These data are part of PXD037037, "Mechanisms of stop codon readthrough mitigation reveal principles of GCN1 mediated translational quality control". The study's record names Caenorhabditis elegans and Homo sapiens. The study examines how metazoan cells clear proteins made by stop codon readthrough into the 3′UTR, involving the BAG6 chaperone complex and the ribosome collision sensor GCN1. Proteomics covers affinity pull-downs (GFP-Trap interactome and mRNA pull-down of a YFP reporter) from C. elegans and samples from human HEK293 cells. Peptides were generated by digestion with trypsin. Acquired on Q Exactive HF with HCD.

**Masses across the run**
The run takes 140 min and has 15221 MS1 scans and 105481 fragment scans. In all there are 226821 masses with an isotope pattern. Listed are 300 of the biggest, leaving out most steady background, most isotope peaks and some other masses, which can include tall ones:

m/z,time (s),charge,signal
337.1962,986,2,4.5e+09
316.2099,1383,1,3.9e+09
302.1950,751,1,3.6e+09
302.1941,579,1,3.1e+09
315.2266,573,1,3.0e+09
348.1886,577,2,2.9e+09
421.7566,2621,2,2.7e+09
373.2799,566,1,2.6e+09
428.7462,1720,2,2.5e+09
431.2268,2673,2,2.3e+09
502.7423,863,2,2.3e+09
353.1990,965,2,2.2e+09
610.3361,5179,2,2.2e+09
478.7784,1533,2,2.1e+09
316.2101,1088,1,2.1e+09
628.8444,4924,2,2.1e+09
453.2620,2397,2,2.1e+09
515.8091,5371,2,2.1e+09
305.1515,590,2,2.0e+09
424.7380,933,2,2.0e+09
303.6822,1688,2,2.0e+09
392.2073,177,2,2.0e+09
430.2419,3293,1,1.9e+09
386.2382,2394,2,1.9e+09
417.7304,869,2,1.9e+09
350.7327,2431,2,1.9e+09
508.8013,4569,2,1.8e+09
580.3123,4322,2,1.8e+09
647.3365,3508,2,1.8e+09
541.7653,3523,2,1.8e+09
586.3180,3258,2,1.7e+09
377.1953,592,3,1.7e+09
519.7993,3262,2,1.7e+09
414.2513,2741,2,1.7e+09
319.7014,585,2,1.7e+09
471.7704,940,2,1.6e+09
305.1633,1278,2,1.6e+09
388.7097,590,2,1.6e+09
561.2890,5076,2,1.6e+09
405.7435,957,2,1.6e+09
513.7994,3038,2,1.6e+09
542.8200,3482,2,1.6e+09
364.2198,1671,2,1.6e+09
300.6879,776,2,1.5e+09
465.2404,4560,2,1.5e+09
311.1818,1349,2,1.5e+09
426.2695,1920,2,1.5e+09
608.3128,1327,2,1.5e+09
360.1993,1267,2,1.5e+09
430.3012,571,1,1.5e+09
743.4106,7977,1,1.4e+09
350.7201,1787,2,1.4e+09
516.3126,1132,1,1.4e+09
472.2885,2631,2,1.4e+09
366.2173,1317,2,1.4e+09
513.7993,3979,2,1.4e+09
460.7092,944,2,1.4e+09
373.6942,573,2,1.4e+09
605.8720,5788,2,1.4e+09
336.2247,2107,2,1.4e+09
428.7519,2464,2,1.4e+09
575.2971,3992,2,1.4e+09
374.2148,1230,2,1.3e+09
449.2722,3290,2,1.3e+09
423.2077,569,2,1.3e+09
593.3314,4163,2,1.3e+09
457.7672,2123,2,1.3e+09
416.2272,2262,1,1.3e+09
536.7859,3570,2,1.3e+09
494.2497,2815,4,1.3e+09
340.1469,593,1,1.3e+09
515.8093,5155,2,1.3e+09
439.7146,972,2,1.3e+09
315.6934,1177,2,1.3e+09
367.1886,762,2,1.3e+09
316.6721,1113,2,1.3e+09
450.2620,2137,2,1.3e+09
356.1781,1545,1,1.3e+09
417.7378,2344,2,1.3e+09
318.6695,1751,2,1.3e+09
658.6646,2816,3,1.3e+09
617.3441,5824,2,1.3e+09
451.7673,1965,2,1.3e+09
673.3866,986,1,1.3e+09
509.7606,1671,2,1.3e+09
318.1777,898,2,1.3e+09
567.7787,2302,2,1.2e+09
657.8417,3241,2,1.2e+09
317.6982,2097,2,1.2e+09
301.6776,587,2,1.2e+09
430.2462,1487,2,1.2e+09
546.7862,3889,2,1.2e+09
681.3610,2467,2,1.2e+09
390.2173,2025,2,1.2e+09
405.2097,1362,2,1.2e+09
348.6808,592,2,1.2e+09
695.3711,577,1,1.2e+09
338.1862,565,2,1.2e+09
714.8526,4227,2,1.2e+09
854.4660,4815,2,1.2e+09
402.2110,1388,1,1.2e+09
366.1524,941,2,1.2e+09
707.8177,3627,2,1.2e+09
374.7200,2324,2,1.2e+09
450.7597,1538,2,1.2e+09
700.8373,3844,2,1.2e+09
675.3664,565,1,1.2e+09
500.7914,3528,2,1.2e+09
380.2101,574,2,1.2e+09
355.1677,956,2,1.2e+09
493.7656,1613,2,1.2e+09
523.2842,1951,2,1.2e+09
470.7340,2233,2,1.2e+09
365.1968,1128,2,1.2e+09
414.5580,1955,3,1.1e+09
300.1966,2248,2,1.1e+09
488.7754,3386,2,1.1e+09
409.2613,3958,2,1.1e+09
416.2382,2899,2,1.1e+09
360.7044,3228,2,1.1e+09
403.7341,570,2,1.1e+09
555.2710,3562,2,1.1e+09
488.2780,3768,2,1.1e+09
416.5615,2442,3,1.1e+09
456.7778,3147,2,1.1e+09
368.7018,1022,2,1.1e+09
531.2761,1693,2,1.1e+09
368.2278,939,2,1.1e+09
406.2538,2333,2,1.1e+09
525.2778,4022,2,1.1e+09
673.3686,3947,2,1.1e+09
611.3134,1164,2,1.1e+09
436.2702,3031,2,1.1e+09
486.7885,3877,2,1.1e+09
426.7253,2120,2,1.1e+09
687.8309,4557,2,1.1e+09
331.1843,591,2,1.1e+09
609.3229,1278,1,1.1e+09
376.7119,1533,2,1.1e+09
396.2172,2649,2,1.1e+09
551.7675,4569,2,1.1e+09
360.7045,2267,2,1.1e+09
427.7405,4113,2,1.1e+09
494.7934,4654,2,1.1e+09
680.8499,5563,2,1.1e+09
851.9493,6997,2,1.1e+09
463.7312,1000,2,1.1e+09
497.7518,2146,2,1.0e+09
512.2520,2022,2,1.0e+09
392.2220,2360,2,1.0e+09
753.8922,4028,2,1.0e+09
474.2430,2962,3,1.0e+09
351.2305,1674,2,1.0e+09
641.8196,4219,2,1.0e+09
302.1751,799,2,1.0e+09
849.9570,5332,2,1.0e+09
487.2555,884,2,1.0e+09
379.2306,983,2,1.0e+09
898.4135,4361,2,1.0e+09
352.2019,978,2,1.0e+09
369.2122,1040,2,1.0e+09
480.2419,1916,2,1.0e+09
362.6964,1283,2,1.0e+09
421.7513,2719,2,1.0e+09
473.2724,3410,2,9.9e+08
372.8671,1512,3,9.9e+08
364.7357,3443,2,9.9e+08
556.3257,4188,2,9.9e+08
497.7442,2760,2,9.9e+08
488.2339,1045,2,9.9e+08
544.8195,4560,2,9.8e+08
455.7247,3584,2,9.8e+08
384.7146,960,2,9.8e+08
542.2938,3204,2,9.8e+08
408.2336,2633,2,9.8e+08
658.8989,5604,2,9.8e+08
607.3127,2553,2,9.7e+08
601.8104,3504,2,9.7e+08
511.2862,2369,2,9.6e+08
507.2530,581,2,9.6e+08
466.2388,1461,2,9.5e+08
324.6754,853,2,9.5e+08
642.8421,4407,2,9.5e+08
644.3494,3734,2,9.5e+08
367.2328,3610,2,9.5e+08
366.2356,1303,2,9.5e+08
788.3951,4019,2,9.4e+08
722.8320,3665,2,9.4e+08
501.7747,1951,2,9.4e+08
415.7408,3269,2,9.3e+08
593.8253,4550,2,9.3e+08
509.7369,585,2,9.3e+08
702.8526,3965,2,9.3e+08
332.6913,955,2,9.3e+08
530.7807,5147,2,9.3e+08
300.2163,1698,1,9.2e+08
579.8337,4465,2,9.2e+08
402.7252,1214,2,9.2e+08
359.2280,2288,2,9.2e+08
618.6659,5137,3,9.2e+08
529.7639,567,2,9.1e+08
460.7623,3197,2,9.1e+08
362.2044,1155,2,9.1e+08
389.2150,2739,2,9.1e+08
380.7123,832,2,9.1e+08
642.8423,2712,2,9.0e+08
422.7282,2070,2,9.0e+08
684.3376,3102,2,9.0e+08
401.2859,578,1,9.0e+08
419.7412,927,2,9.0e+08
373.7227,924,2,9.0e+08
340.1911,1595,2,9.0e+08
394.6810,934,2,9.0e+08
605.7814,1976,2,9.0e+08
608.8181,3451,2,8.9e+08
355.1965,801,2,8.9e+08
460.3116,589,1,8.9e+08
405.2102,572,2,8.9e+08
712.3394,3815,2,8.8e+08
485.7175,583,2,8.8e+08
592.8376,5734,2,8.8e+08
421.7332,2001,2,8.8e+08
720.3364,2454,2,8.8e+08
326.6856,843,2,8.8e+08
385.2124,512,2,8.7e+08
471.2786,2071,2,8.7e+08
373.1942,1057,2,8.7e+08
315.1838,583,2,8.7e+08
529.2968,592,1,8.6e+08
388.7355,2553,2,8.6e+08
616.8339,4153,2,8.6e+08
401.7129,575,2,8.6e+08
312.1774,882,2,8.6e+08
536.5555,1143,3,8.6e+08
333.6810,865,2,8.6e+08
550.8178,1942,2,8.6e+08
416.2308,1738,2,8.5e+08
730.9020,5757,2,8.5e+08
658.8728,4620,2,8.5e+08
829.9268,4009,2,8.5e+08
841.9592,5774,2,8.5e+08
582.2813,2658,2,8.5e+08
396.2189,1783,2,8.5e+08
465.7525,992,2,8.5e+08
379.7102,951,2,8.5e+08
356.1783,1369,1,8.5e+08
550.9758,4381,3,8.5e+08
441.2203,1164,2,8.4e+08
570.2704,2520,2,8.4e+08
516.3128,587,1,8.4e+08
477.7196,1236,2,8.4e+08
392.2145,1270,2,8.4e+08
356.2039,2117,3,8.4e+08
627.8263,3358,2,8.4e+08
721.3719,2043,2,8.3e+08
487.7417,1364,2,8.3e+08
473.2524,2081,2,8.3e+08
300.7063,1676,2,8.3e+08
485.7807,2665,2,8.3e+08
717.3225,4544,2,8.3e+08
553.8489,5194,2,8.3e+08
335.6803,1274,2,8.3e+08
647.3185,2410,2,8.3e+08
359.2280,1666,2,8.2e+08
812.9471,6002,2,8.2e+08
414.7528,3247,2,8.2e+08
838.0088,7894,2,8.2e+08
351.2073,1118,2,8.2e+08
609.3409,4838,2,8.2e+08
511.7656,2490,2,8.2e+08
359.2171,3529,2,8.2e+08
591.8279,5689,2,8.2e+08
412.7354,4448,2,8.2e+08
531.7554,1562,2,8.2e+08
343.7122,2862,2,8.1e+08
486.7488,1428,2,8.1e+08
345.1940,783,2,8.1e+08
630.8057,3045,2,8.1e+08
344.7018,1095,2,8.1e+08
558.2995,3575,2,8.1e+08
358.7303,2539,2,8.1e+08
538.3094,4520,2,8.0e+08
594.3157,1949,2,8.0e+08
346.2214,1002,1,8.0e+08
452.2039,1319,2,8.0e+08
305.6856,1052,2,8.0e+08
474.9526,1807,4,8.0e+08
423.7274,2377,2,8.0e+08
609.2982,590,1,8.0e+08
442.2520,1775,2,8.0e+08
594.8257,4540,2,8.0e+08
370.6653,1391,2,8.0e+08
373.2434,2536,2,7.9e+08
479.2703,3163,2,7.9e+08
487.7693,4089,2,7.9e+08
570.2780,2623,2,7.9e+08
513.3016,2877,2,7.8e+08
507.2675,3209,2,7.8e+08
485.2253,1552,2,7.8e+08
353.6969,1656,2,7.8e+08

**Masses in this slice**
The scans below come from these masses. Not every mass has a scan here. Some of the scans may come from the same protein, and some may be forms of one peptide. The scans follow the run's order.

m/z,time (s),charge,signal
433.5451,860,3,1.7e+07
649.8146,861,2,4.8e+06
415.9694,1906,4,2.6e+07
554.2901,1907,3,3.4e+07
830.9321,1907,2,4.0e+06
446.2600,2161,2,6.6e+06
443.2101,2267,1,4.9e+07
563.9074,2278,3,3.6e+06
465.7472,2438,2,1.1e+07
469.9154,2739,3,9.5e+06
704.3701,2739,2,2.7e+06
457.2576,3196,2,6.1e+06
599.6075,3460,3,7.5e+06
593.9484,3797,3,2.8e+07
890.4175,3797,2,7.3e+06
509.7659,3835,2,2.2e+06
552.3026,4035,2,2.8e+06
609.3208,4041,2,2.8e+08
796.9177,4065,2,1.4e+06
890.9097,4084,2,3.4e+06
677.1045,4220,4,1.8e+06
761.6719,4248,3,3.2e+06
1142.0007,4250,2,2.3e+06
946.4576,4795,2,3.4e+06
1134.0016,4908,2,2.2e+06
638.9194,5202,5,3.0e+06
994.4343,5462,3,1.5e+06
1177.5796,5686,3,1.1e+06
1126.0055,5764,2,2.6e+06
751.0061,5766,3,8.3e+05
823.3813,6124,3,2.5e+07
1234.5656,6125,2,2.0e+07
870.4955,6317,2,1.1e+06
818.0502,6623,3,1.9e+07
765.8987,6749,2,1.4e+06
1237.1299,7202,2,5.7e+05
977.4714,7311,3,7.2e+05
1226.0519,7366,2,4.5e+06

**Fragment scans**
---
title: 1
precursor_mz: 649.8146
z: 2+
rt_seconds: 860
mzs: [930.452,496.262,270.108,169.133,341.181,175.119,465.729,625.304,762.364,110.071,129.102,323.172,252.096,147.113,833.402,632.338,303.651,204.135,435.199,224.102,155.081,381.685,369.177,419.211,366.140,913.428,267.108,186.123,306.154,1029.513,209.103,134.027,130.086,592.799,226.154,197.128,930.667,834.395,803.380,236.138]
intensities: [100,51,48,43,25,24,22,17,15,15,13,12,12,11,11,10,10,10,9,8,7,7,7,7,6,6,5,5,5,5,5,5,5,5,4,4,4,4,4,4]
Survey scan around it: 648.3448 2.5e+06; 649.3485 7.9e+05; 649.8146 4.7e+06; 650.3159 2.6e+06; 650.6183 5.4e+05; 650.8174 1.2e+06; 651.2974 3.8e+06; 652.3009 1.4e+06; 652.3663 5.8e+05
Possible identities: {"DGPVPAHEPSHR": "99%"}
From: Coiled-coil domain-containing protein 9 (CCDC9, Q9Y3X0, Homo sapiens)
Assignments:
| m/z | ion |
|---|---|
| 110.071 | imm. H |
| 155.081 | int. GP |
| 169.133 | int. PV-CO |
| 175.119 | y(1) |
| 197.128 | int. PV |
| 209.103 | int. AH |
| 252.096 | b(3)-H2O |
| 267.108 | int. HE |
| 270.108 | b(3) |
| 306.154 | int. PAH |
| 341.181 | a(4) |
| 369.177 | b(4) |
| 381.685 | y(6)^2 |
| 435.199 | int. PAHE |
| 465.729 | y(8)^2 |
| 496.262 | y(4) |
| 625.304 | y(5) |
| 762.364 | y(6) |
| 833.402 | y(7) |
| 913.428 | y(8)-NH3 |
| 930.452 | y(8) |
| 1029.513 | y(9) |

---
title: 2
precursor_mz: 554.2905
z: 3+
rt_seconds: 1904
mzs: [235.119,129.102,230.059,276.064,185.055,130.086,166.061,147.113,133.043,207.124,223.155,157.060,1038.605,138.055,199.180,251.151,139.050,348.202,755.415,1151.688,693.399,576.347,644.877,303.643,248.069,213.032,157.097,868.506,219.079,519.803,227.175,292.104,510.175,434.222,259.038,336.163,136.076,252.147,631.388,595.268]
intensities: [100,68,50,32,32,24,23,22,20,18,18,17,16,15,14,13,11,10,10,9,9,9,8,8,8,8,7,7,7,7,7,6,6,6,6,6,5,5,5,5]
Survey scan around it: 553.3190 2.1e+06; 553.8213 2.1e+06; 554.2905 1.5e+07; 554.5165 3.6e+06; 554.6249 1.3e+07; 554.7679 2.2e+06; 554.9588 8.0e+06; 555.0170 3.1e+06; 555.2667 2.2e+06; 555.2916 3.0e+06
Possible identities: {"C(cam)DPHIGLLHR(me2)GTEK": "85%"}
From: NADH dehydrogenase [ubiquinone] iron-sulfur protein 2, mitochondrial (NDUFS2, O75306, Homo sapiens)
Assignments:
| m/z | ion |
|---|---|
| 129.102 | y(1)-H2O |
| 130.086 | y(1)-NH3 |
| 133.043 | a(1) |
| 147.113 | y(1) |
| 248.069 | a(2) |
| 276.064 | b(2) |
| 348.202 | int. PHI |
| 434.222 | y(4) |
| 510.175 | b(4) |
| 519.803 | y(9)^2 |
| 576.347 | y(10)^2 |
| 631.388 | int. PHIGLL |
| 644.877 | y(11)^2 |
| 693.399 | y(12)^2 |
| 755.415 | y(6) |
| 868.506 | y(7) |
| 1038.605 | y(9) |
| 1151.688 | y(10) |

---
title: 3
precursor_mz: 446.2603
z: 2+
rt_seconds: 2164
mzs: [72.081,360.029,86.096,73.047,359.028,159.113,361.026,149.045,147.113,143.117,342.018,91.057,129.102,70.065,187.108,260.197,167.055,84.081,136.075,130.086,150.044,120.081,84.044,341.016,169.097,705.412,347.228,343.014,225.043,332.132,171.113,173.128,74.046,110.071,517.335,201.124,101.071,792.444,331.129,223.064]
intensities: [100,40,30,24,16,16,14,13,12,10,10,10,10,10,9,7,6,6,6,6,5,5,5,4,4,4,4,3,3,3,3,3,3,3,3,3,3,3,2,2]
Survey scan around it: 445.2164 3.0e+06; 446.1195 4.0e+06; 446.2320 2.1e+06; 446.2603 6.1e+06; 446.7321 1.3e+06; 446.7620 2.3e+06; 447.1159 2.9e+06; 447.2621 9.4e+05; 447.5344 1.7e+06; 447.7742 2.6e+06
Possible identities: {"VSSTGLSLK": "99%"}
From: Alpha-internexin (INA, Q16352, Homo sapiens)
Assignments:
| m/z | ion |
|---|---|
| 72.081 | imm. V |
| 84.081 | imm. K-NH3 |
| 86.096 | imm. L/I |
| 129.102 | y(1)-H2O |
| 130.086 | y(1)-NH3 |
| 143.117 | int. GL-CO |
| 147.113 | y(1) |
| 159.113 | a(2) |
| 169.097 | b(2)-H2O |
| 171.113 | int. GL |
| 173.128 | int. LS-CO |
| 187.108 | b(2) |
| 201.124 | int. LS |
| 260.197 | y(2) |
| 347.228 | y(3) |
| 517.335 | y(5) |
| 705.412 | y(7) |
| 792.444 | y(8) |

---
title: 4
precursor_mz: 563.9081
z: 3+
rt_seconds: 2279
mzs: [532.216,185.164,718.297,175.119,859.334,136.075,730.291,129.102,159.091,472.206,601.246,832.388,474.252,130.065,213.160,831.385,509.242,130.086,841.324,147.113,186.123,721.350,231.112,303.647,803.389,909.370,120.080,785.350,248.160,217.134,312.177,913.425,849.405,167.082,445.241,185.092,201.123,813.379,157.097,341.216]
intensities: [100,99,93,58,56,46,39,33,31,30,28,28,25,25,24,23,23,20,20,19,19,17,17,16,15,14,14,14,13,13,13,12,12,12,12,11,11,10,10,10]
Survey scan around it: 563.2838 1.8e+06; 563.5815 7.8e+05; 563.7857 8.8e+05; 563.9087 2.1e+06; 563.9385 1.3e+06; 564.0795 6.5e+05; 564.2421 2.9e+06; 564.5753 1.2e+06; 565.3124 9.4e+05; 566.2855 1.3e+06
Possible identities: {"MREDWIEEEC(cam)HR": "99%"}
From: Syntabulin (SYBU, Q9NX95, Homo sapiens)
Assignments:
| m/z | ion |
|---|---|
| 159.091 | imm. W |
| 175.119 | y(1) |
| 312.177 | y(2) |
| 472.206 | y(3) |
| 532.216 | b(4) |
| 601.246 | y(4) |
| 718.297 | b(5) |
| 730.291 | y(5) |
| 803.389 | a(6) |
| 831.385 | b(6) |
| 841.324 | y(6)-H2O |
| 859.334 | y(6) |

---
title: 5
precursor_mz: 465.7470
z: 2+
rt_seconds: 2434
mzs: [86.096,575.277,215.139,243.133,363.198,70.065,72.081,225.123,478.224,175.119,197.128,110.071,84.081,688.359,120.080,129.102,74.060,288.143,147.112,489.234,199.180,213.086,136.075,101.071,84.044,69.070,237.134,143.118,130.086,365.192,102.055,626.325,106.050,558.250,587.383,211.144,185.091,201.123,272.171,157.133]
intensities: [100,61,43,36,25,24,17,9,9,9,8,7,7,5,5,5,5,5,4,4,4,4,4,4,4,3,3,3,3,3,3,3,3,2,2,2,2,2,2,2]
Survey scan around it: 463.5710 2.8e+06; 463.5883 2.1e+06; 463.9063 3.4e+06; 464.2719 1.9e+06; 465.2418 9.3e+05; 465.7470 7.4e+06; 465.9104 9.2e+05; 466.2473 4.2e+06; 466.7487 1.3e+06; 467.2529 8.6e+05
Possible identities: {"ELIPDTSR": "99%"}
From: Nuclear cap-binding protein subunit 3 (NCBP3, Q53F19, Homo sapiens)
Assignments:
| m/z | ion |
|---|---|
| 70.065 | imm. P |
| 74.060 | imm. T |
| 84.044 | imm. E-H2O |
| 86.096 | imm. L/I |
| 102.055 | a(1) |
| 175.119 | y(1) |
| 185.091 | int. PD-CO |
| 211.144 | int. IP |
| 213.086 | int. PD |
| 215.139 | a(2) |
| 225.123 | b(2)-H2O |
| 243.133 | b(2) |
| 288.143 | y(5)^2 |
| 363.198 | y(3) |
| 478.224 | y(4) |
| 558.250 | y(5)-NH3 |
| 575.277 | y(5) |
| 688.359 | y(6) |

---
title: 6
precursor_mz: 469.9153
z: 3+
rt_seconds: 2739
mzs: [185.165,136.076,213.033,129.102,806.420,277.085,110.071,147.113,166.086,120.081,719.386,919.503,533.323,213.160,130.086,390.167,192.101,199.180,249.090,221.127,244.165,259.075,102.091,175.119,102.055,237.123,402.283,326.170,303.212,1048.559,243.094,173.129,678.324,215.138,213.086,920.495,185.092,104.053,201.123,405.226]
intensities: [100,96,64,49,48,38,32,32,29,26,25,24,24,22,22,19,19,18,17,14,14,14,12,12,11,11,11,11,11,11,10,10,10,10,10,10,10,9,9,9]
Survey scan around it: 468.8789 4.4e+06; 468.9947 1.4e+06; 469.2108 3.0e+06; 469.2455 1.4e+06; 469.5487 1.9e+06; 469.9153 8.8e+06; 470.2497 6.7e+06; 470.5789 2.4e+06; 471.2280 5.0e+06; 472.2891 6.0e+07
Possible identities: {"LVM(ox)ELSGEMVRK": "99%"}
From: NADH dehydrogenase [ubiquinone] iron-sulfur protein 2, mitochondrial (NDUFS2, O75306, Homo sapiens)
Assignments:
| m/z | ion |
|---|---|
| 102.055 | imm. E |
| 104.053 | imm. M |
| 129.102 | y(1)-H2O |
| 130.086 | y(1)-NH3 |
| 147.113 | y(1) |
| 185.165 | a(2) |
| 213.160 | b(2) |
| 303.212 | y(2) |
| 390.167 | int. M(ox)EL |
| 402.283 | y(3) |
| 533.323 | y(4) |
| 719.386 | y(6) |
| 806.420 | y(7) |
| 919.503 | y(8) |

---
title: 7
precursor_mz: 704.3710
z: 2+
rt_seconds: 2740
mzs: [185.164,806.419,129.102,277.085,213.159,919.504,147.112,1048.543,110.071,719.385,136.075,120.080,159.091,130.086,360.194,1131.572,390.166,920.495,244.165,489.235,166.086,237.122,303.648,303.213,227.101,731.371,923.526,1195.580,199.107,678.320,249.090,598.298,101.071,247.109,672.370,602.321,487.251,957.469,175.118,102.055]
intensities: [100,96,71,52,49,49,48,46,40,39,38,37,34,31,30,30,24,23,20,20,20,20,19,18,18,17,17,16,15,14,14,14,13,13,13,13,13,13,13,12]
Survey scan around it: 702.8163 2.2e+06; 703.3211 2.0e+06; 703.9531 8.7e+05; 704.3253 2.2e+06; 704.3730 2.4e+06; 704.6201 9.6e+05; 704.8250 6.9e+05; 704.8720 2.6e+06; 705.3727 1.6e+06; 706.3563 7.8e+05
Same neutral mass as scan 6, in a different charge state and at about the same time. The peaks in common include scan 6's b(2), y(1), y(2), y(6), y(7) and y(8).
Possible identities: {"LVM(ox)ELSGEMVRK": "99%"}
From: NADH dehydrogenase [ubiquinone] iron-sulfur protein 2, mitochondrial (NDUFS2, O75306, Homo sapiens)
Assignments:
| m/z | ion |
|---|---|
| 102.055 | imm. E |
| 129.102 | y(1)-H2O |
| 130.086 | y(1)-NH3 |
| 147.112 | y(1) |
| 185.164 | a(2) |
| 213.159 | b(2) |
| 247.109 | int. VM(ox) |
| 249.090 | int. M(ox)E-CO |
| 277.085 | int. M(ox)E |
| 303.213 | y(2) |
| 360.194 | b(3) |
| 390.166 | int. M(ox)EL |
| 489.235 | b(4) |
| 598.298 | y(10)^2 |
| 602.321 | b(5) |
| 672.370 | p-CH4SO^2 |
| 719.385 | y(6) |
| 806.419 | y(7) |
| 919.504 | y(8) |
| 1048.543 | y(9) |
| 1195.580 | y(10) |

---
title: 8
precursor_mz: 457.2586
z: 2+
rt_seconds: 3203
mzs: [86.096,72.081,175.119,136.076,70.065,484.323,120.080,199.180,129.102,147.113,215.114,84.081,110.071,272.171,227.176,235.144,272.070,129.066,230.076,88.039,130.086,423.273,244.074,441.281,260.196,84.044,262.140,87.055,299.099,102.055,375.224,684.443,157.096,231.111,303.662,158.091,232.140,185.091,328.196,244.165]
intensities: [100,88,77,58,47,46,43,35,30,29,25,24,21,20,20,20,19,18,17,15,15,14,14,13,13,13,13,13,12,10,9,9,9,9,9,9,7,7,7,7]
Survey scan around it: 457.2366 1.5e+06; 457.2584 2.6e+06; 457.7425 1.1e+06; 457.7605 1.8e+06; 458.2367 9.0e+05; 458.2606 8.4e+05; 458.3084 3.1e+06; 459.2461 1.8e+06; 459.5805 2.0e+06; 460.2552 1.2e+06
Possible identities: {"NDSLPVLR": "90%"}
From: Isoform 5 of Mitochondrial fission factor (MFF, Q9GZY8-5, Homo sapiens)
Assignments:
| m/z | ion |
|---|---|
| 70.065 | imm. P |
| 72.081 | imm. V |
| 86.096 | imm. L/I |
| 87.055 | a(1) |
| 88.039 | imm. D |
| 158.091 | y(1)-NH3 |
| 175.119 | y(1) |
| 230.076 | b(2) |
| 299.099 | b(3)-H2O |
| 484.323 | y(4) |
| 684.443 | y(6) |

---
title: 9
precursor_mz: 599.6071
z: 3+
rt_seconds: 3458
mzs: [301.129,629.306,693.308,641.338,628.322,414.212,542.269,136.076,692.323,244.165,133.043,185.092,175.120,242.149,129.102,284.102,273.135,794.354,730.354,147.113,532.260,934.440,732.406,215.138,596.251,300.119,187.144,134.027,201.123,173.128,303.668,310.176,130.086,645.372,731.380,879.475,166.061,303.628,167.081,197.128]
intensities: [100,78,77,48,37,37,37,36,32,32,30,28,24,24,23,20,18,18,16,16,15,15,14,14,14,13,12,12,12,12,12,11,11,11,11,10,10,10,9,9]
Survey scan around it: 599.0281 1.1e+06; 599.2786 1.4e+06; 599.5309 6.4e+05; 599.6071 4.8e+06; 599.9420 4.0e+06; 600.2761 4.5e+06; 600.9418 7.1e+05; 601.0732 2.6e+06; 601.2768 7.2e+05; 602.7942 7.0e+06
Possible identities: unidentified

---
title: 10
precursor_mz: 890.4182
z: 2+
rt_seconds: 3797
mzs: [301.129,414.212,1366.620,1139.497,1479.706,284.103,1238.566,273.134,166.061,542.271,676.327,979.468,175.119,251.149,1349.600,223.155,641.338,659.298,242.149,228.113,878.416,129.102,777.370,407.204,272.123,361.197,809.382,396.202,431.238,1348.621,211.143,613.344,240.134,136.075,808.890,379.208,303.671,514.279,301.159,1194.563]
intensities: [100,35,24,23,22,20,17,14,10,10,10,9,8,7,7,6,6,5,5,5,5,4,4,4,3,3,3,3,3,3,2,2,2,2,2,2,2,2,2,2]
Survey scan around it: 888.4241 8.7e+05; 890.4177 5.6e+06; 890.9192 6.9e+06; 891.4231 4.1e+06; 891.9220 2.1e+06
Possible identities: {"YHIQVC(cam)TTTPC(cam)MLR": "99%"}
From: NADH dehydrogenase [ubiquinone] flavoprotein 2, mitochondrial (NDUFV2, P19404, Homo sapiens)
Assignments:
| m/z | ion |
|---|---|
| 136.075 | imm. Y |
| 175.119 | y(1) |
| 223.155 | int. HI-CO |
| 242.149 | int. IQ |
| 251.149 | int. HI |
| 273.134 | a(2) |
| 301.129 | b(2) |
| 379.208 | int. HIQ |
| 396.202 | b(3)-H2O |
| 414.212 | b(3) |
| 514.279 | a(4) |
| 542.271 | b(4) |
| 613.344 | a(5) |
| 641.338 | b(5) |
| 659.298 | y(5)-NH3 |
| 676.327 | y(5) |
| 777.370 | y(6) |
| 808.890 | y(13)^2 |
| 878.416 | y(7) |
| 979.468 | y(8) |
| 1139.497 | y(9) |
| 1238.566 | y(10) |
| 1348.621 | y(11)-H2O |
| 1349.600 | y(11)-NH3 |
| 1366.620 | y(11) |
| 1479.706 | y(12) |

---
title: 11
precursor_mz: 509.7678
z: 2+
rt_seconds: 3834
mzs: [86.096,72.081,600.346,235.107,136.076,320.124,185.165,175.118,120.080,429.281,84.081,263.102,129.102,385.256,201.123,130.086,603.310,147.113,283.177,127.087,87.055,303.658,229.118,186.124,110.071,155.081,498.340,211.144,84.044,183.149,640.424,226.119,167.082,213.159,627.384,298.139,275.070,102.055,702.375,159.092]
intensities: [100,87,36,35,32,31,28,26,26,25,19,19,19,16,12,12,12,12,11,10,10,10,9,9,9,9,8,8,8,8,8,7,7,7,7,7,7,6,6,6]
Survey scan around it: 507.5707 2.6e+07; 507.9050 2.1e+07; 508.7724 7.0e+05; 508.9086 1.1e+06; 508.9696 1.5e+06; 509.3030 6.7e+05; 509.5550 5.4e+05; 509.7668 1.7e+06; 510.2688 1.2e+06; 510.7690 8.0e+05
Possible identities: {"DFGVPGGTLR": "90%"}
From: Tigger transposable element-derived protein 5 (TIGD5, Q53EQ6, Homo sapiens)
Assignments:
| m/z | ion |
|---|---|
| 72.081 | imm. V |
| 86.096 | imm. L/I |
| 120.080 | imm. F |
| 127.087 | int. PG-CO |
| 155.081 | int. PG |
| 175.118 | y(1) |
| 235.107 | a(2) |
| 263.102 | b(2) |
| 320.124 | b(3) |
| 600.346 | y(6) |

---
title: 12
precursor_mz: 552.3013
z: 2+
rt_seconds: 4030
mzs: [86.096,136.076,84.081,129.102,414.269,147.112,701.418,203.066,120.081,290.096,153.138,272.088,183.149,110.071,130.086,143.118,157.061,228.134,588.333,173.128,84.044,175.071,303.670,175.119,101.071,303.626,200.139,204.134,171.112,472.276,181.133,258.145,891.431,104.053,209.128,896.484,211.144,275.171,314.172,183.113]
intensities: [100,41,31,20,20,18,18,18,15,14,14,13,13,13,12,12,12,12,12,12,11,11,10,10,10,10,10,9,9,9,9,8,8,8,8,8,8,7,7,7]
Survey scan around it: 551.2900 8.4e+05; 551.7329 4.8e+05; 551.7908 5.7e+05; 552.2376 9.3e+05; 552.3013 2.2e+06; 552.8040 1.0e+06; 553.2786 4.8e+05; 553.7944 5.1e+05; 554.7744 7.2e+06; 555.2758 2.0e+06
Possible identities: {"SDSILEAIQK": "99%"}
From: NADH dehydrogenase [ubiquinone] flavoprotein 2, mitochondrial (NDUFV2, P19404, Homo sapiens)
Assignments:
| m/z | ion |
|---|---|
| 84.044 | imm. E-H2O |
| 84.081 | imm. K-NH3 |
| 86.096 | imm. L/I |
| 101.071 | imm. Q |
| 129.102 | y(1)-H2O |
| 130.086 | y(1)-NH3 |
| 147.112 | y(1) |
| 175.071 | a(2) |
| 203.066 | b(2) |
| 258.145 | y(2)-NH3 |
| 272.088 | b(3)-H2O |
| 275.171 | y(2) |
| 290.096 | b(3) |
| 314.172 | int. LEA |
| 588.333 | y(5) |
| 701.418 | y(6) |

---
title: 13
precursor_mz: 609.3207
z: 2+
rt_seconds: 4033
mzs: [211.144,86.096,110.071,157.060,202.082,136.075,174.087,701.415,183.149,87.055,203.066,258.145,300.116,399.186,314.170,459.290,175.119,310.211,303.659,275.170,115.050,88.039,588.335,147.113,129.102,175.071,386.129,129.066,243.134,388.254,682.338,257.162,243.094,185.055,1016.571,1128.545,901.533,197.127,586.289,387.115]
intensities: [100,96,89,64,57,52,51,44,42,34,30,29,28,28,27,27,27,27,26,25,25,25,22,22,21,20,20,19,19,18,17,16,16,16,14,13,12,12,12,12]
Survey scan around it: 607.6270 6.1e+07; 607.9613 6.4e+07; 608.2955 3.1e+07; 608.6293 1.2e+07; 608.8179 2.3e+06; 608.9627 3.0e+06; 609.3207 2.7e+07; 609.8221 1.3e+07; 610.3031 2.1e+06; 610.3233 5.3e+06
Relative to scan 12, this peptide measures about 114.04 Da heavier. Recurring here: that scan's y(1), y(2), y(5) and y(6).
Possible identities: {"NSDSILEAIQK": "99%"}
From: NADH dehydrogenase [ubiquinone] flavoprotein 2, mitochondrial (NDUFV2, P19404, Homo sapiens)
Assignments:
| m/z | ion |
|---|---|
| 86.096 | imm. L/I |
| 87.055 | a(1) |
| 88.039 | imm. D |
| 129.102 | y(1)-H2O |
| 147.113 | y(1) |
| 174.087 | a(2) |
| 185.055 | b(2)-NH3 |
| 202.082 | b(2) |
| 257.162 | y(2)-H2O |
| 258.145 | y(2)-NH3 |
| 275.170 | y(2) |
| 314.170 | int. LEA |
| 386.129 | b(4)-H2O |
| 387.115 | b(4)-NH3 |
| 388.254 | y(3) |
| 459.290 | y(4) |
| 588.335 | y(5) |
| 701.415 | y(6) |
| 901.533 | y(8) |
| 1016.571 | y(9) |

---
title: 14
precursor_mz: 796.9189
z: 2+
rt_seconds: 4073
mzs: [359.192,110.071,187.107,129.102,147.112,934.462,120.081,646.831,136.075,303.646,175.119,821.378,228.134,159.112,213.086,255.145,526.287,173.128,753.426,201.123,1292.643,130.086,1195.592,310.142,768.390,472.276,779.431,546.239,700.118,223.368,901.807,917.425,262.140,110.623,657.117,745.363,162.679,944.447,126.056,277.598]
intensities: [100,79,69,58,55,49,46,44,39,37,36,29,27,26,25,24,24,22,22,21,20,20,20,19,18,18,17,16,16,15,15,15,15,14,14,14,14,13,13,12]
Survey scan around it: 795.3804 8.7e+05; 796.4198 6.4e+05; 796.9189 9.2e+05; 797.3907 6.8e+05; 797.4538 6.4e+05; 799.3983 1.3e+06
Possible identities: {"SVLPPDGNGSPVLPDK isolated at M+1": "90%"}
From: ADP-ribosylation factor-like protein 6-interacting protein 6 (ARL6IP6, Q8N6S5, Homo sapiens)
Assignments:
| m/z | ion |
|---|---|
| 129.102 | y(1)-H2O |
| 130.086 | y(1)-NH3 |
| 147.112 | y(1) |
| 159.112 | a(2) |
| 187.107 | b(2) |
| 262.140 | y(2) |
| 310.142 | int. PPD |
| 359.192 | y(3) |
| 472.276 | y(4) |
| 646.831 | y(13)^2 |
| 1195.592 | y(12) |
| 1292.643 | y(13) |

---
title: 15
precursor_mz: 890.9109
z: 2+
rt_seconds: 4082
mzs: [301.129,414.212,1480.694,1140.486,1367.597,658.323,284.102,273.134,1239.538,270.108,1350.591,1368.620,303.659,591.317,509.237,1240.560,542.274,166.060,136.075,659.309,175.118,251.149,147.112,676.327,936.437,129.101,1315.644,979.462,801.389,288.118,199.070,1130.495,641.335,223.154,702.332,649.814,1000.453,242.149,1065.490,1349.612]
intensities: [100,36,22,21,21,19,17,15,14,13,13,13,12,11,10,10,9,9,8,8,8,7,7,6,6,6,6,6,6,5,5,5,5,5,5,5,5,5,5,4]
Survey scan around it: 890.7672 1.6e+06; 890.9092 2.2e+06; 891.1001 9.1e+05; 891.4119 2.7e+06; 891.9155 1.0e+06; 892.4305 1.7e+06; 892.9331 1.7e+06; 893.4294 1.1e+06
Possible identities: no confident match

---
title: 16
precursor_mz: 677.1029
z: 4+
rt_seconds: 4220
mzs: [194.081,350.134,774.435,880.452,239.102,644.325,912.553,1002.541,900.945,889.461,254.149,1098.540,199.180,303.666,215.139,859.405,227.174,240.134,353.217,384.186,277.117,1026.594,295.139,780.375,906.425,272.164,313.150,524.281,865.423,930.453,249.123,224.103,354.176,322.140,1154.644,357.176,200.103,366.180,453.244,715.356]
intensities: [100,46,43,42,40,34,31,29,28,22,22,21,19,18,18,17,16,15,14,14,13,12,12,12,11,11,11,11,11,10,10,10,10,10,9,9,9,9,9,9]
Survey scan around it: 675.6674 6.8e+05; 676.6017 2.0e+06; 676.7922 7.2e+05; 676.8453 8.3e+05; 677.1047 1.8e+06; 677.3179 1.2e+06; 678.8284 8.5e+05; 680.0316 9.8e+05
Possible identities: no confident match

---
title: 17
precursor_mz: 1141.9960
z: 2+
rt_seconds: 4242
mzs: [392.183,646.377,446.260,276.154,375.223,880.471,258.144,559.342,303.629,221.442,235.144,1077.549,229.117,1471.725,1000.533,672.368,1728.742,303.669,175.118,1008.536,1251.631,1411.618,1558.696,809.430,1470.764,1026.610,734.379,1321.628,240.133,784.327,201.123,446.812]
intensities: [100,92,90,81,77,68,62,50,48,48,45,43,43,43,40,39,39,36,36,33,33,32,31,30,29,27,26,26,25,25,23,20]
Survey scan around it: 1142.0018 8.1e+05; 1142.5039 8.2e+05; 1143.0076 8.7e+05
Possible identities: {"LDYVSM(ox)M(ox)C(cam)NEQAYSLAVEK": "99%"}
From: NADH dehydrogenase [ubiquinone] iron-sulfur protein 2, mitochondrial (NDUFS2, O75306, Homo sapiens)
Assignments:
| m/z | ion |
|---|---|
| 201.123 | a(2) |
| 229.117 | b(2) |
| 258.144 | y(2)-H2O |
| 276.154 | y(2) |
| 375.223 | y(3) |
| 392.183 | b(3) |
| 446.260 | y(4) |
| 559.342 | y(5) |
| 646.377 | y(6) |
| 809.430 | y(7) |
| 880.471 | y(8) |
| 1008.536 | y(9) |
| 1251.631 | y(11) |
| 1558.696 | y(13) |
| 1728.742 | y(15)-CH4SO |

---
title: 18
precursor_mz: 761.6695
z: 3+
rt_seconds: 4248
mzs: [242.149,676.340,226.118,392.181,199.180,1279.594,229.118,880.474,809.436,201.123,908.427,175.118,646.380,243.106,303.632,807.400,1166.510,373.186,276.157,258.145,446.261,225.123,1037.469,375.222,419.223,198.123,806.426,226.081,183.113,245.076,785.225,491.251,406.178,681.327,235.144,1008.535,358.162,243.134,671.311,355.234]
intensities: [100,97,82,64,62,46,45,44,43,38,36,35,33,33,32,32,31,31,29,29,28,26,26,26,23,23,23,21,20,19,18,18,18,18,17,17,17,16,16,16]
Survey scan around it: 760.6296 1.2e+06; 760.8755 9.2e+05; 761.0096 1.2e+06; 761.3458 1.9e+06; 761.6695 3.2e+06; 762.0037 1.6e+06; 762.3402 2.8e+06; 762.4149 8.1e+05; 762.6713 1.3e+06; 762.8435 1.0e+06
Same neutral mass as scan 17, in a different charge state and at about the same time. Recurring here: scan 17's b(3), y(2), y(3), y(4), y(6), y(7), y(8) and y(9).
Possible identities: {"LDYVSM(ox)M(ox)C(cam)NEQAYSLAVEK": "99%"}
From: NADH dehydrogenase [ubiquinone] iron-sulfur protein 2, mitochondrial (NDUFS2, O75306, Homo sapiens)
Assignments:
| m/z | ion |
|---|---|
| 201.123 | a(2) |
| 229.118 | b(2) |
| 258.145 | y(2)-H2O |
| 276.157 | y(2) |
| 375.222 | y(3) |
| 392.181 | b(3) |
| 446.261 | y(4) |
| 491.251 | b(4) |
| 646.380 | y(6) |
| 809.436 | y(7) |
| 880.474 | y(8) |
| 1008.535 | y(9) |

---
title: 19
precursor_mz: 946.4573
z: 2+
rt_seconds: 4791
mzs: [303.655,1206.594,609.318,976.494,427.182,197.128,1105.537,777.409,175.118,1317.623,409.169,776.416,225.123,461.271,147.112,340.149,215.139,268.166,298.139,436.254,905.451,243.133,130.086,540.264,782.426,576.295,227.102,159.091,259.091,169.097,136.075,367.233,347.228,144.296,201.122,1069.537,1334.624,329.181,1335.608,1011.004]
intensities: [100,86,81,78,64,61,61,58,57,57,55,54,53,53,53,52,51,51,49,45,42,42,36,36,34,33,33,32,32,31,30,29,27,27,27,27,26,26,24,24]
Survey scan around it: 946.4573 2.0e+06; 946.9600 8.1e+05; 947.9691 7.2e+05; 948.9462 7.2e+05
Possible identities: {"ELDSLQTEAESLDNTVK": "99%"}
From: Laminin subunit beta-1 (LAMB1, P07942, Homo sapiens)
Assignments:
| m/z | ion |
|---|---|
| 130.086 | y(1)-NH3 |
| 147.112 | y(1) |
| 201.122 | int. SL |
| 215.139 | a(2) |
| 225.123 | b(2)-H2O |
| 243.133 | b(2) |
| 329.181 | int. SLQ |
| 340.149 | b(3)-H2O |
| 347.228 | y(3) |
| 427.182 | b(4)-H2O |
| 461.271 | y(4) |
| 540.264 | b(5)-H2O |
| 576.295 | y(5) |
| 776.416 | y(7) |
| 905.451 | y(8) |
| 976.494 | y(9) |
| 1105.537 | y(10) |
| 1206.594 | y(11) |
| 1317.623 | y(12)-NH3 |
| 1334.624 | y(12) |

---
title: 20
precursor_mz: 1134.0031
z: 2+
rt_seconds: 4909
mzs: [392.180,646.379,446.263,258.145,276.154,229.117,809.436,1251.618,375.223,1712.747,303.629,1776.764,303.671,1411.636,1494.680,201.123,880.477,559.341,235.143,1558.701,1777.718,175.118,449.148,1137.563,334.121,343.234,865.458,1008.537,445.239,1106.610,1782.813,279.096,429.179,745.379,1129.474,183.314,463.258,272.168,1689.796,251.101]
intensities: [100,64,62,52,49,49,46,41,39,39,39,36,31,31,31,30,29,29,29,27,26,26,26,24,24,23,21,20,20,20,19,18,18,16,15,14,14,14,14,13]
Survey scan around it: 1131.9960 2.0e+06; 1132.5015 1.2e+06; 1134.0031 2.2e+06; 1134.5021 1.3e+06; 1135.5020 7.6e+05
Compared with scan 17, the neutral mass is about 15.99 Da lighter. The peaks in common include scan 17's y(4), y(5), y(6), y(7), y(8), y(9), y(11) and y(13).
Possible identities: {"LDYVSMM(ox)C(cam)NEQAYSLAVEK": "85%", "LDYVSM(ox)MC(cam)NEQAYSLAVEK": "10%"}
Too few site-determining ions to place the modification firmly.
From: NADH dehydrogenase [ubiquinone] iron-sulfur protein 2, mitochondrial (NDUFS2, O75306, Homo sapiens)
Assignments (best match):
| m/z | ion |
|---|---|
| 201.123 | a(2) |
| 229.117 | b(2) |
| 251.101 | int. YS |
| 258.145 | y(2)-H2O |
| 276.154 | y(2) |
| 279.096 | int. DY |
| 375.223 | y(3) |
| 392.180 | b(3) |
| 446.263 | y(4) |
| 559.341 | y(5) |
| 646.379 | y(6) |
| 809.436 | y(7) |
| 880.477 | y(8) |
| 1008.537 | y(9) |
| 1137.563 | y(10) |
| 1251.618 | y(11) |
| 1411.636 | y(12) |
| 1494.680 | y(13)-CH4SO |
| 1558.701 | y(13) |
| 1712.747 | y(15)-CH4SO |
| 1776.764 | y(15) |

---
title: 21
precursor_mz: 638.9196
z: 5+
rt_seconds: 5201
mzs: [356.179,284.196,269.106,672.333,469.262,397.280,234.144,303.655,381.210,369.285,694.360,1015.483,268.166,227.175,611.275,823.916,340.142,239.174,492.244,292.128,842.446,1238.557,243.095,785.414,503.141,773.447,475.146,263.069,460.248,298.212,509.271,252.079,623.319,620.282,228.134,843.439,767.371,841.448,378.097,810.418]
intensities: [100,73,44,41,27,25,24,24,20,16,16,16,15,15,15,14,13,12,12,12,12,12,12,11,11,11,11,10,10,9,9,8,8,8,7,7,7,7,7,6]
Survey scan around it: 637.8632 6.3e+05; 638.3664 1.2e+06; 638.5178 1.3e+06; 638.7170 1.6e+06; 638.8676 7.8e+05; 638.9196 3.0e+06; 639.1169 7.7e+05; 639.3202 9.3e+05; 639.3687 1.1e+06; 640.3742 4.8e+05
Possible identities: {"MHAAYIRPGGVHQDLPLGLM(ox)DDIYQFSK isolated at M+2": "90%"}
From: NADH dehydrogenase [ubiquinone] iron-sulfur protein 2, mitochondrial (NDUFS2, O75306, Homo sapiens)
Assignments:
| m/z | ion |
|---|---|
| 234.144 | y(2) |
| 268.166 | int. PLG |
| 269.106 | b(2) |
| 284.196 | int. LGL |
| 340.142 | b(3) |
| 378.097 | int. M(ox)DD |
| 381.210 | y(3) |
| 492.244 | y(4)-NH3 |
| 509.271 | y(4) |
| 672.333 | y(5) |
| 767.371 | b(14)^2 |
| 785.414 | y(6) |
| 823.916 | b(15)^2 |
| 1015.483 | y(8) |

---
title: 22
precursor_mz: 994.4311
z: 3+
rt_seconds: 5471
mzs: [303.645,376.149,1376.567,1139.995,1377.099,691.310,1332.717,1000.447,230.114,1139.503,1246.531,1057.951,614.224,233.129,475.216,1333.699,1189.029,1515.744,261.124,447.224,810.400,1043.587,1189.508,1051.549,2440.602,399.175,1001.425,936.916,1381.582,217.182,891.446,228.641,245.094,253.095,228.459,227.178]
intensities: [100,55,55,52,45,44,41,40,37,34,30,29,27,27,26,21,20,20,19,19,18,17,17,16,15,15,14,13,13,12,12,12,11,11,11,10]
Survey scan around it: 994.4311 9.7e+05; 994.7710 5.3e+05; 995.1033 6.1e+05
Possible identities: unknown

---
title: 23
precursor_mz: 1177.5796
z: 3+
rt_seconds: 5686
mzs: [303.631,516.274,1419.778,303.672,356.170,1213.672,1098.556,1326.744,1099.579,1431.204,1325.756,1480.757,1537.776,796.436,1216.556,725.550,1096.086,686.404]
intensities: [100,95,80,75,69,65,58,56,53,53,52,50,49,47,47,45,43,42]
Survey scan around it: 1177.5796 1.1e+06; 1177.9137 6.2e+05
Possible identities: {"FAHTNVESLVNEYDDNGEGIILFR(cit)PSHLTNK": "65%", "FAHTNVESLVNEYDDN(deam)GEGIILFRPSHLTNK": "10%", "FAHTNVESLVNEYDDNGEGIILFRPSHLTN(deam)K": "10%"}
Too few site-determining ions to place the modification firmly.
From: Protein disulfide-isomerase A3 (PDIA3, P30101, Homo sapiens)
Assignments (best match):
| m/z | ion |
|---|---|
| 356.170 | b(3) |
| 796.436 | y(7) |
| 1098.556 | b(10) |
| 1213.672 | y(10) |
| 1326.744 | y(11) |
| 1431.204 | y(25)^2 |
| 1480.757 | y(26)^2 |
| 1537.776 | y(27)^2 |

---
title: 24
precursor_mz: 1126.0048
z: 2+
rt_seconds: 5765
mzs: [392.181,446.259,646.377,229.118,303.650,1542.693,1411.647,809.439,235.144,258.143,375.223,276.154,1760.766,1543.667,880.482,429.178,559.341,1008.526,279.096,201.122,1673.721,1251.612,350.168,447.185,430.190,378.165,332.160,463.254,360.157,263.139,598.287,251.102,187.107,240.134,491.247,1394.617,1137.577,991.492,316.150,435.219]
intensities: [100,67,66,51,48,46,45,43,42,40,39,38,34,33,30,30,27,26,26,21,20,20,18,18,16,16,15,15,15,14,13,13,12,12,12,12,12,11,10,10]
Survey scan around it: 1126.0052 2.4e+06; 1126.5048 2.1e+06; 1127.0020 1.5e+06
Compared with scan 20, this peptide measures about 16.00 Da lighter. Recurring here: scan 20's y(5), y(6), y(7), y(8), y(9), y(10), y(11) and y(12). Moved by the same mass: scan 20's y(13) to 1542.693, y(15) to 1760.766.
Possible identities: {"LDYVSMMC(cam)NEQAYSLAVEK": "99%"}
From: NADH dehydrogenase [ubiquinone] iron-sulfur protein 2, mitochondrial (NDUFS2, O75306, Homo sapiens)
Assignments:
| m/z | ion |
|---|---|
| 187.107 | int. VS |
| 201.122 | a(2) |
| 229.118 | b(2) |
| 235.144 | int. YV-CO |
| 251.102 | int. YS |
| 258.143 | y(2)-H2O |
| 263.139 | int. YV |
| 276.154 | y(2) |
| 279.096 | int. DY |
| 332.160 | int. YVS-H2O |
| 350.168 | int. YVS |
| 375.223 | y(3) |
| 378.165 | int. DYV |
| 392.181 | b(3) |
| 446.259 | y(4) |
| 463.254 | a(4) |
| 491.247 | b(4) |
| 559.341 | y(5) |
| 646.377 | y(6) |
| 809.439 | y(7) |
| 880.482 | y(8) |
| 1008.526 | y(9) |
| 1137.577 | y(10) |
| 1251.612 | y(11) |
| 1394.617 | y(12)-NH3 |
| 1411.647 | y(12) |
| 1542.693 | y(13) |
| 1673.721 | y(14) |
| 1760.766 | y(15) |

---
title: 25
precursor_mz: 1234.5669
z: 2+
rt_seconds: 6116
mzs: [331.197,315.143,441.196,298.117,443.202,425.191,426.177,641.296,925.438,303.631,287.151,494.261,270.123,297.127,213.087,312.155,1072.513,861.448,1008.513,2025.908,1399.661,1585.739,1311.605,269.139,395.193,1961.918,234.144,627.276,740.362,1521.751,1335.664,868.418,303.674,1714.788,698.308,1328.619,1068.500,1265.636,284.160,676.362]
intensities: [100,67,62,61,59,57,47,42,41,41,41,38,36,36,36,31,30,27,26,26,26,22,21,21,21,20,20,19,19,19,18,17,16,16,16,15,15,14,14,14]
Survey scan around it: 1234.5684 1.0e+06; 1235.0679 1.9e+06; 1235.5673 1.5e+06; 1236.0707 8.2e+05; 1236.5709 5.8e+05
Possible identities: {"QWQPDVEWAQQFGGAVM(ox)YPSK": "99%"}
From: NADH dehydrogenase [ubiquinone] iron-sulfur protein 2, mitochondrial (NDUFS2, O75306, Homo sapiens)
Assignments:
| m/z | ion |
|---|---|
| 213.087 | int. PD |
| 234.144 | y(2) |
| 287.151 | a(2) |
| 298.117 | b(2)-NH3 |
| 312.155 | int. PDV |
| 315.143 | b(2) |
| 331.197 | y(3) |
| 425.191 | b(3)-H2O |
| 426.177 | b(3)-NH3 |
| 441.196 | int. PDVE |
| 443.202 | b(3) |
| 494.261 | y(4) |
| 627.276 | int. PDVEW |
| 641.296 | y(5) |
| 676.362 | y(6)-CH4SO |
| 698.308 | int. PDVEWA |
| 740.362 | y(6) |
| 861.448 | y(9)-CH4SO |
| 868.418 | y(8) |
| 925.438 | y(9) |
| 1008.513 | y(10)-CH4SO |
| 1068.500 | y(19)-H2O^2 |
| 1072.513 | y(10) |
| 1311.605 | y(12)-NH3 |
| 1328.619 | y(12) |
| 1335.664 | y(13)-CH4SO |
| 1399.661 | y(13) |
| 1521.751 | y(14)-CH4SO |
| 1585.739 | y(14) |
| 1714.788 | y(15) |
| 2025.908 | y(18) |

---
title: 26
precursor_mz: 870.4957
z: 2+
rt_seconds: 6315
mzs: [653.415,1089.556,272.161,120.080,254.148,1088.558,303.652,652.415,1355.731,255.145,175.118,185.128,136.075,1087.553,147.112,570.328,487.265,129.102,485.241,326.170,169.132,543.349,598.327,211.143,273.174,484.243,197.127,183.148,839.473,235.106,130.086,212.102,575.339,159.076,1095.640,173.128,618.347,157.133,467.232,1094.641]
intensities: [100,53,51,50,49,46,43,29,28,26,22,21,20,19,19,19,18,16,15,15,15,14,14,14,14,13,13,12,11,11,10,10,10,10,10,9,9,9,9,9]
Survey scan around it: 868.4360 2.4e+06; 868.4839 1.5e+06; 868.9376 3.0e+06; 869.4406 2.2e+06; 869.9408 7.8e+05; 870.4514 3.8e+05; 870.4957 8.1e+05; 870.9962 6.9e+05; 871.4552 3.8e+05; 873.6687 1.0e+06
Possible identities: {"IASLPVEVQEVSLLDK": "90%"}
From: Regulation of nuclear pre-mRNA domain-containing protein 1A (RPRD1A, Q96P16, Homo sapiens)
Assignments:
| m/z | ion |
|---|---|
| 129.102 | y(1)-H2O |
| 130.086 | y(1)-NH3 |
| 147.112 | y(1) |
| 157.133 | a(2) |
| 185.128 | b(2) |
| 254.148 | b(3)-H2O |
| 272.161 | b(3) |
| 326.170 | int. PVE |
| 575.339 | y(5) |
| 1355.731 | y(12) |

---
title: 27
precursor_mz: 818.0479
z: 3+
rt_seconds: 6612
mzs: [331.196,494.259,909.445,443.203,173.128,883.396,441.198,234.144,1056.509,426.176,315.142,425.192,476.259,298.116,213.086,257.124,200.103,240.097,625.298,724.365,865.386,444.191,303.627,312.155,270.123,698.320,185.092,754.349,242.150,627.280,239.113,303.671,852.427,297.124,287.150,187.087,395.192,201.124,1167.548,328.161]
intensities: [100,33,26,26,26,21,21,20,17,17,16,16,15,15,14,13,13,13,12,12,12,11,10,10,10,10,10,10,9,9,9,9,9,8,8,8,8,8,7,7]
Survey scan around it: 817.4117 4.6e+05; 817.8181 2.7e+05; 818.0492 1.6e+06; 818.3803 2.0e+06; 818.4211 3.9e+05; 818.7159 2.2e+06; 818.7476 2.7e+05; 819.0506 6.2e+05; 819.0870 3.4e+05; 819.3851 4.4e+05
Relative to scan 25, the neutral mass is about 16.00 Da lighter. Shared peaks include that scan's b(2), b(3), y(2), y(3) and y(4). Moved by the same mass: scan 25's y(5) to 625.298, y(6) to 724.365, y(8) to 852.427, y(9) to 909.445, y(10) to 1056.509.
Possible identities: {"QWQPDVEWAQQFGGAVMYPSK": "99%"}
From: NADH dehydrogenase [ubiquinone] iron-sulfur protein 2, mitochondrial (NDUFS2, O75306, Homo sapiens)
Assignments:
| m/z | ion |
|---|---|
| 185.092 | int. PS |
| 200.103 | int. AQ |
| 213.086 | int. PD |
| 234.144 | y(2) |
| 257.124 | int. QQ |
| 287.150 | a(2) |
| 298.116 | b(2)-NH3 |
| 312.155 | int. PDV |
| 315.142 | b(2) |
| 328.161 | int. AQQ |
| 331.196 | y(3) |
| 425.192 | b(3)-H2O |
| 426.176 | b(3)-NH3 |
| 441.198 | int. PDVE |
| 443.203 | b(3) |
| 494.259 | y(4) |
| 625.298 | y(5) |
| 724.365 | y(6) |
| 754.349 | b(6) |
| 852.427 | y(8) |
| 865.386 | b(7)-H2O |
| 883.396 | b(7) |
| 909.445 | y(9) |
| 1056.509 | y(10) |
| 1167.548 | y(11)-NH3 |

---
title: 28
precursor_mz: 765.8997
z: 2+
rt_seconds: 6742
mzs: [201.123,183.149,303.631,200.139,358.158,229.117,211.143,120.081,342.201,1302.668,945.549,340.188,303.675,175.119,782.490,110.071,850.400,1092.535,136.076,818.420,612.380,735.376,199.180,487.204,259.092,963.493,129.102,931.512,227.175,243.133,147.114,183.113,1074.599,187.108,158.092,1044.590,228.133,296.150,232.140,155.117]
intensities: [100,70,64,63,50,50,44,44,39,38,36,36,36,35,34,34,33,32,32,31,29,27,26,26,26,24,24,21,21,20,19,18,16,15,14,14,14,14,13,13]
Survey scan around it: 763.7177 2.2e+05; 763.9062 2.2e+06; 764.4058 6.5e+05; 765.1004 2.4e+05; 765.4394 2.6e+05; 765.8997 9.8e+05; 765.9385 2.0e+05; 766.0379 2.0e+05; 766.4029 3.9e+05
Possible identities: {"DIEEIIDELK(cm)AGK": "70%"}
From: NADH dehydrogenase [ubiquinone] flavoprotein 2, mitochondrial (NDUFV2, P19404, Homo sapiens), if the peptide is right
Assignments:
| m/z | ion |
|---|---|
| 129.102 | y(1)-H2O |
| 147.114 | y(1) |
| 187.108 | y(2)-NH3 |
| 201.123 | a(2) |
| 229.117 | b(2) |
| 342.201 | int. IID |
| 358.158 | b(3) |
| 487.204 | b(4) |
| 818.420 | y(7) |
| 931.512 | y(8) |
| 1044.590 | y(9) |
| 1302.668 | y(11) |

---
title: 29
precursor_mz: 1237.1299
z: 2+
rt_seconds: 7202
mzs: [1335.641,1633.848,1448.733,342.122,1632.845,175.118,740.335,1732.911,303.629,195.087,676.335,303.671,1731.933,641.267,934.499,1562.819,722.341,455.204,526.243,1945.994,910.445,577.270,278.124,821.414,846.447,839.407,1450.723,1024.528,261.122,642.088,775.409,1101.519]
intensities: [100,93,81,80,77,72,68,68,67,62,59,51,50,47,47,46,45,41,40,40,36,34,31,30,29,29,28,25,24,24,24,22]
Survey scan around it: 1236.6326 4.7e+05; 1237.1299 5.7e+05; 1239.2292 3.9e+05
Possible identities: {"GHM(ox)LADVVAIIGTQDIVFGEVDR isolated at M+2": "99%"}
From: NADH dehydrogenase [ubiquinone] iron-sulfur protein 2, mitochondrial (NDUFS2, O75306, Homo sapiens)
Assignments:
| m/z | ion |
|---|---|
| 175.118 | y(1) |
| 195.087 | b(2) |
| 278.124 | b(3)-CH4SO |
| 342.122 | b(3) |
| 455.204 | b(4) |
| 526.243 | b(5) |
| 577.270 | b(6)-CH4SO |
| 641.267 | b(6) |
| 676.335 | b(7)-CH4SO |
| 722.341 | y(6) |
| 740.335 | b(7) |
| 775.409 | b(8)-CH4SO |
| 821.414 | y(7) |
| 839.407 | b(8) |
| 846.447 | b(9)-CH4SO |
| 910.445 | b(9) |
| 934.499 | y(8) |
| 1335.641 | y(12) |
| 1448.733 | y(13) |
| 1632.845 | y(15) |
| 1633.848 | b(16)-NH3 |
| 1731.933 | y(16) |
| 1732.911 | b(17)-NH3 |
| 1945.994 | y(18) |

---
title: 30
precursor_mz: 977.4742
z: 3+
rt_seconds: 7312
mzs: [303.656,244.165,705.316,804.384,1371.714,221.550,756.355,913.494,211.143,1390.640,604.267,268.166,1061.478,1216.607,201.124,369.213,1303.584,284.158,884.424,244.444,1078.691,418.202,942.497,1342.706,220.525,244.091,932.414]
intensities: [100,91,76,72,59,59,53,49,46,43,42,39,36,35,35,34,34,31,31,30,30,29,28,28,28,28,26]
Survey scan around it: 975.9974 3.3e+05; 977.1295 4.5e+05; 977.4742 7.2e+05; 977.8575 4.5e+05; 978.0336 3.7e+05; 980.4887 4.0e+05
Possible identities: {"SLTLNPPLDTMADGLSLEEQVTGEGADR isolated at M+1": "90%"}
From: Syntabulin (SYBU, Q9NX95, Homo sapiens)
Assignments:
| m/z | ion |
|---|---|
| 201.124 | b(2) |
| 244.091 | int. ADG |
| 284.158 | b(3)-H2O |
| 418.202 | y(4) |
| 604.267 | y(6) |
| 705.316 | y(7) |
| 804.384 | y(8) |
| 1061.478 | y(10) |
| 1390.640 | y(13) |

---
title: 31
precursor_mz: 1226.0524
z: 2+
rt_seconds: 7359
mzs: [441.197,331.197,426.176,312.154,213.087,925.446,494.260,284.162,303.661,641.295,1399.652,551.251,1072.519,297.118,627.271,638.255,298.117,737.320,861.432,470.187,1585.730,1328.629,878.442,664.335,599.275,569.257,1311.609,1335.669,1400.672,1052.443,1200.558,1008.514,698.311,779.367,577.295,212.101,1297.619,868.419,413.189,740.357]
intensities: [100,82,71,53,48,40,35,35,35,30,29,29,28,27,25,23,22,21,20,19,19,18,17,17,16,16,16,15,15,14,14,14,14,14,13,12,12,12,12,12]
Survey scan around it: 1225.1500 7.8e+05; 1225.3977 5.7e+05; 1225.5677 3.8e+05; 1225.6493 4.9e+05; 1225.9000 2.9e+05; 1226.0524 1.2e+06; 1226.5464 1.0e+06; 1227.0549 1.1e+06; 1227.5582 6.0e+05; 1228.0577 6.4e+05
Relative to scan 25, the neutral mass is about 17.03 Da lighter. The peaks in common include scan 25's y(5), y(6), y(8), y(9), y(10), y(12), y(13) and y(14). Shifted by that mass: scan 25's b(2) to 298.117, b(3) to 426.176.
Possible identities: {"(pyro)-QWQPDVEWAQQFGGAVM(ox)YPSK": "99%"}
From: NADH dehydrogenase [ubiquinone] iron-sulfur protein 2, mitochondrial (NDUFS2, O75306, Homo sapiens)
Assignments:
| m/z | ion |
|---|---|
| 213.087 | int. PD |
| 298.117 | b(2) |
| 312.154 | int. PDV |
| 331.197 | y(3) |
| 426.176 | b(3) |
| 441.197 | int. PDVE |
| 494.260 | y(4) |
| 577.295 | y(5)-CH4SO |
| 627.271 | int. PDVEW |
| 638.255 | b(5) |
| 641.295 | y(5) |
| 698.311 | int. PDVEWA |
| 737.320 | b(6) |
| 740.357 | y(6) |
| 868.419 | y(8) |
| 925.446 | y(9) |
| 1008.514 | y(10)-CH4SO |
| 1052.443 | b(8) |
| 1072.519 | y(10) |
| 1200.558 | y(11) |
| 1311.609 | y(12)-NH3 |
| 1328.629 | y(12) |
| 1335.669 | y(13)-CH4SO |
| 1399.652 | y(13) |
| 1585.730 | y(14) |

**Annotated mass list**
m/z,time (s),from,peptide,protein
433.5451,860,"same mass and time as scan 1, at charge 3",DGPVPAHEPSHR,CCDC9
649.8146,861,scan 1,DGPVPAHEPSHR,CCDC9
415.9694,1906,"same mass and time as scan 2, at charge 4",C(cam)DPHIGLLHR(me2)GTEK,NDUFS2
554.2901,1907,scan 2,C(cam)DPHIGLLHR(me2)GTEK,NDUFS2
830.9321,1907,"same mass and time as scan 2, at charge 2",C(cam)DPHIGLLHR(me2)GTEK,NDUFS2
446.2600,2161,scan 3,VSSTGLSLK,INA
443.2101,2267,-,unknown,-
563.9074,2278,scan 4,MREDWIEEEC(cam)HR,SYBU
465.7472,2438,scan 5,ELIPDTSR,NCBP3
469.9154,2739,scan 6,LVM(ox)ELSGEMVRK,NDUFS2
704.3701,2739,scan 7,LVM(ox)ELSGEMVRK,NDUFS2
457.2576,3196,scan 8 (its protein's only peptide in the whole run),NDSLPVLR,MFF (rests on one peptide)
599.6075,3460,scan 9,unknown,-
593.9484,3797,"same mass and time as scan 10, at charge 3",YHIQVC(cam)TTTPC(cam)MLR,NDUFV2
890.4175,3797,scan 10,YHIQVC(cam)TTTPC(cam)MLR,NDUFV2
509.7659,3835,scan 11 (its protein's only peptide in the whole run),DFGVPGGTLR,TIGD5 (rests on one peptide)
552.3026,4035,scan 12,SDSILEAIQK,NDUFV2
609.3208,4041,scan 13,NSDSILEAIQK,NDUFV2
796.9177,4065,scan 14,SVLPPDGNGSPVLPDK isolated at M+1,ARL6IP6
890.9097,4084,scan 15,unknown,-
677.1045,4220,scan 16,unknown,-
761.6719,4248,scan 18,LDYVSM(ox)M(ox)C(cam)NEQAYSLAVEK,NDUFS2
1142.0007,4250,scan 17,LDYVSM(ox)M(ox)C(cam)NEQAYSLAVEK,NDUFS2
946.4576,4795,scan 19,ELDSLQTEAESLDNTVK,LAMB1
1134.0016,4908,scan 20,LDYVSMM(ox)C(cam)NEQAYSLAVEK (site uncertain),NDUFS2
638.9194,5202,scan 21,MHAAYIRPGGVHQDLPLGLM(ox)DDIYQFSK isolated at M+2,NDUFS2
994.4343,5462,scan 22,unknown,-
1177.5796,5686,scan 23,FAHTNVESLVNEYDDNGEGIILFR(cit)PSHLTNK (site uncertain),PDIA3
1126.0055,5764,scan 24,LDYVSMMC(cam)NEQAYSLAVEK,NDUFS2
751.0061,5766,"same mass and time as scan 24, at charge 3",LDYVSMMC(cam)NEQAYSLAVEK,NDUFS2
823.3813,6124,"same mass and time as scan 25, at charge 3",QWQPDVEWAQQFGGAVM(ox)YPSK,NDUFS2
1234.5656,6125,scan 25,QWQPDVEWAQQFGGAVM(ox)YPSK,NDUFS2
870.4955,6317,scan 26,IASLPVEVQEVSLLDK,RPRD1A
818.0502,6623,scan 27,QWQPDVEWAQQFGGAVMYPSK,NDUFS2
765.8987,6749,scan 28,DIEEIIDELK(cm)AGK (uncertain),"NDUFV2, if the peptide is right"
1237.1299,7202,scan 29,GHM(ox)LADVVAIIGTQDIVFGEVDR isolated at M+2,NDUFS2
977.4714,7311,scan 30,SLTLNPPLDTMADGLSLEEQVTGEGADR isolated at M+1,SYBU
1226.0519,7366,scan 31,(pyro)-QWQPDVEWAQQFGGAVM(ox)YPSK,NDUFS2

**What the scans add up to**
- Scans 2, 6, 7, 17, 18, 20, 21, 24, 25, 27, 29 and 31: 6 peptides of NADH dehydrogenase [ubiquinone] iron-sulfur protein 2, mitochondrial (NDUFS2, O75306, Homo sapiens). These scans cover residues 36-56, 97-122, 139-157, 222-249 and 441-463 of its 463 residues.
- Scans 4 and 30: 2 peptides of Syntabulin (SYBU, Q9NX95, Homo sapiens). These scans cover residues 309-320 and 400-427 of its 663 residues.
- Scans 10, 12 and 13: 3 peptides of NADH dehydrogenase [ubiquinone] flavoprotein 2, mitochondrial (NDUFV2, P19404, Homo sapiens). These scans cover residues 130-154 of its 249 residues. Scan 28 may belong here too.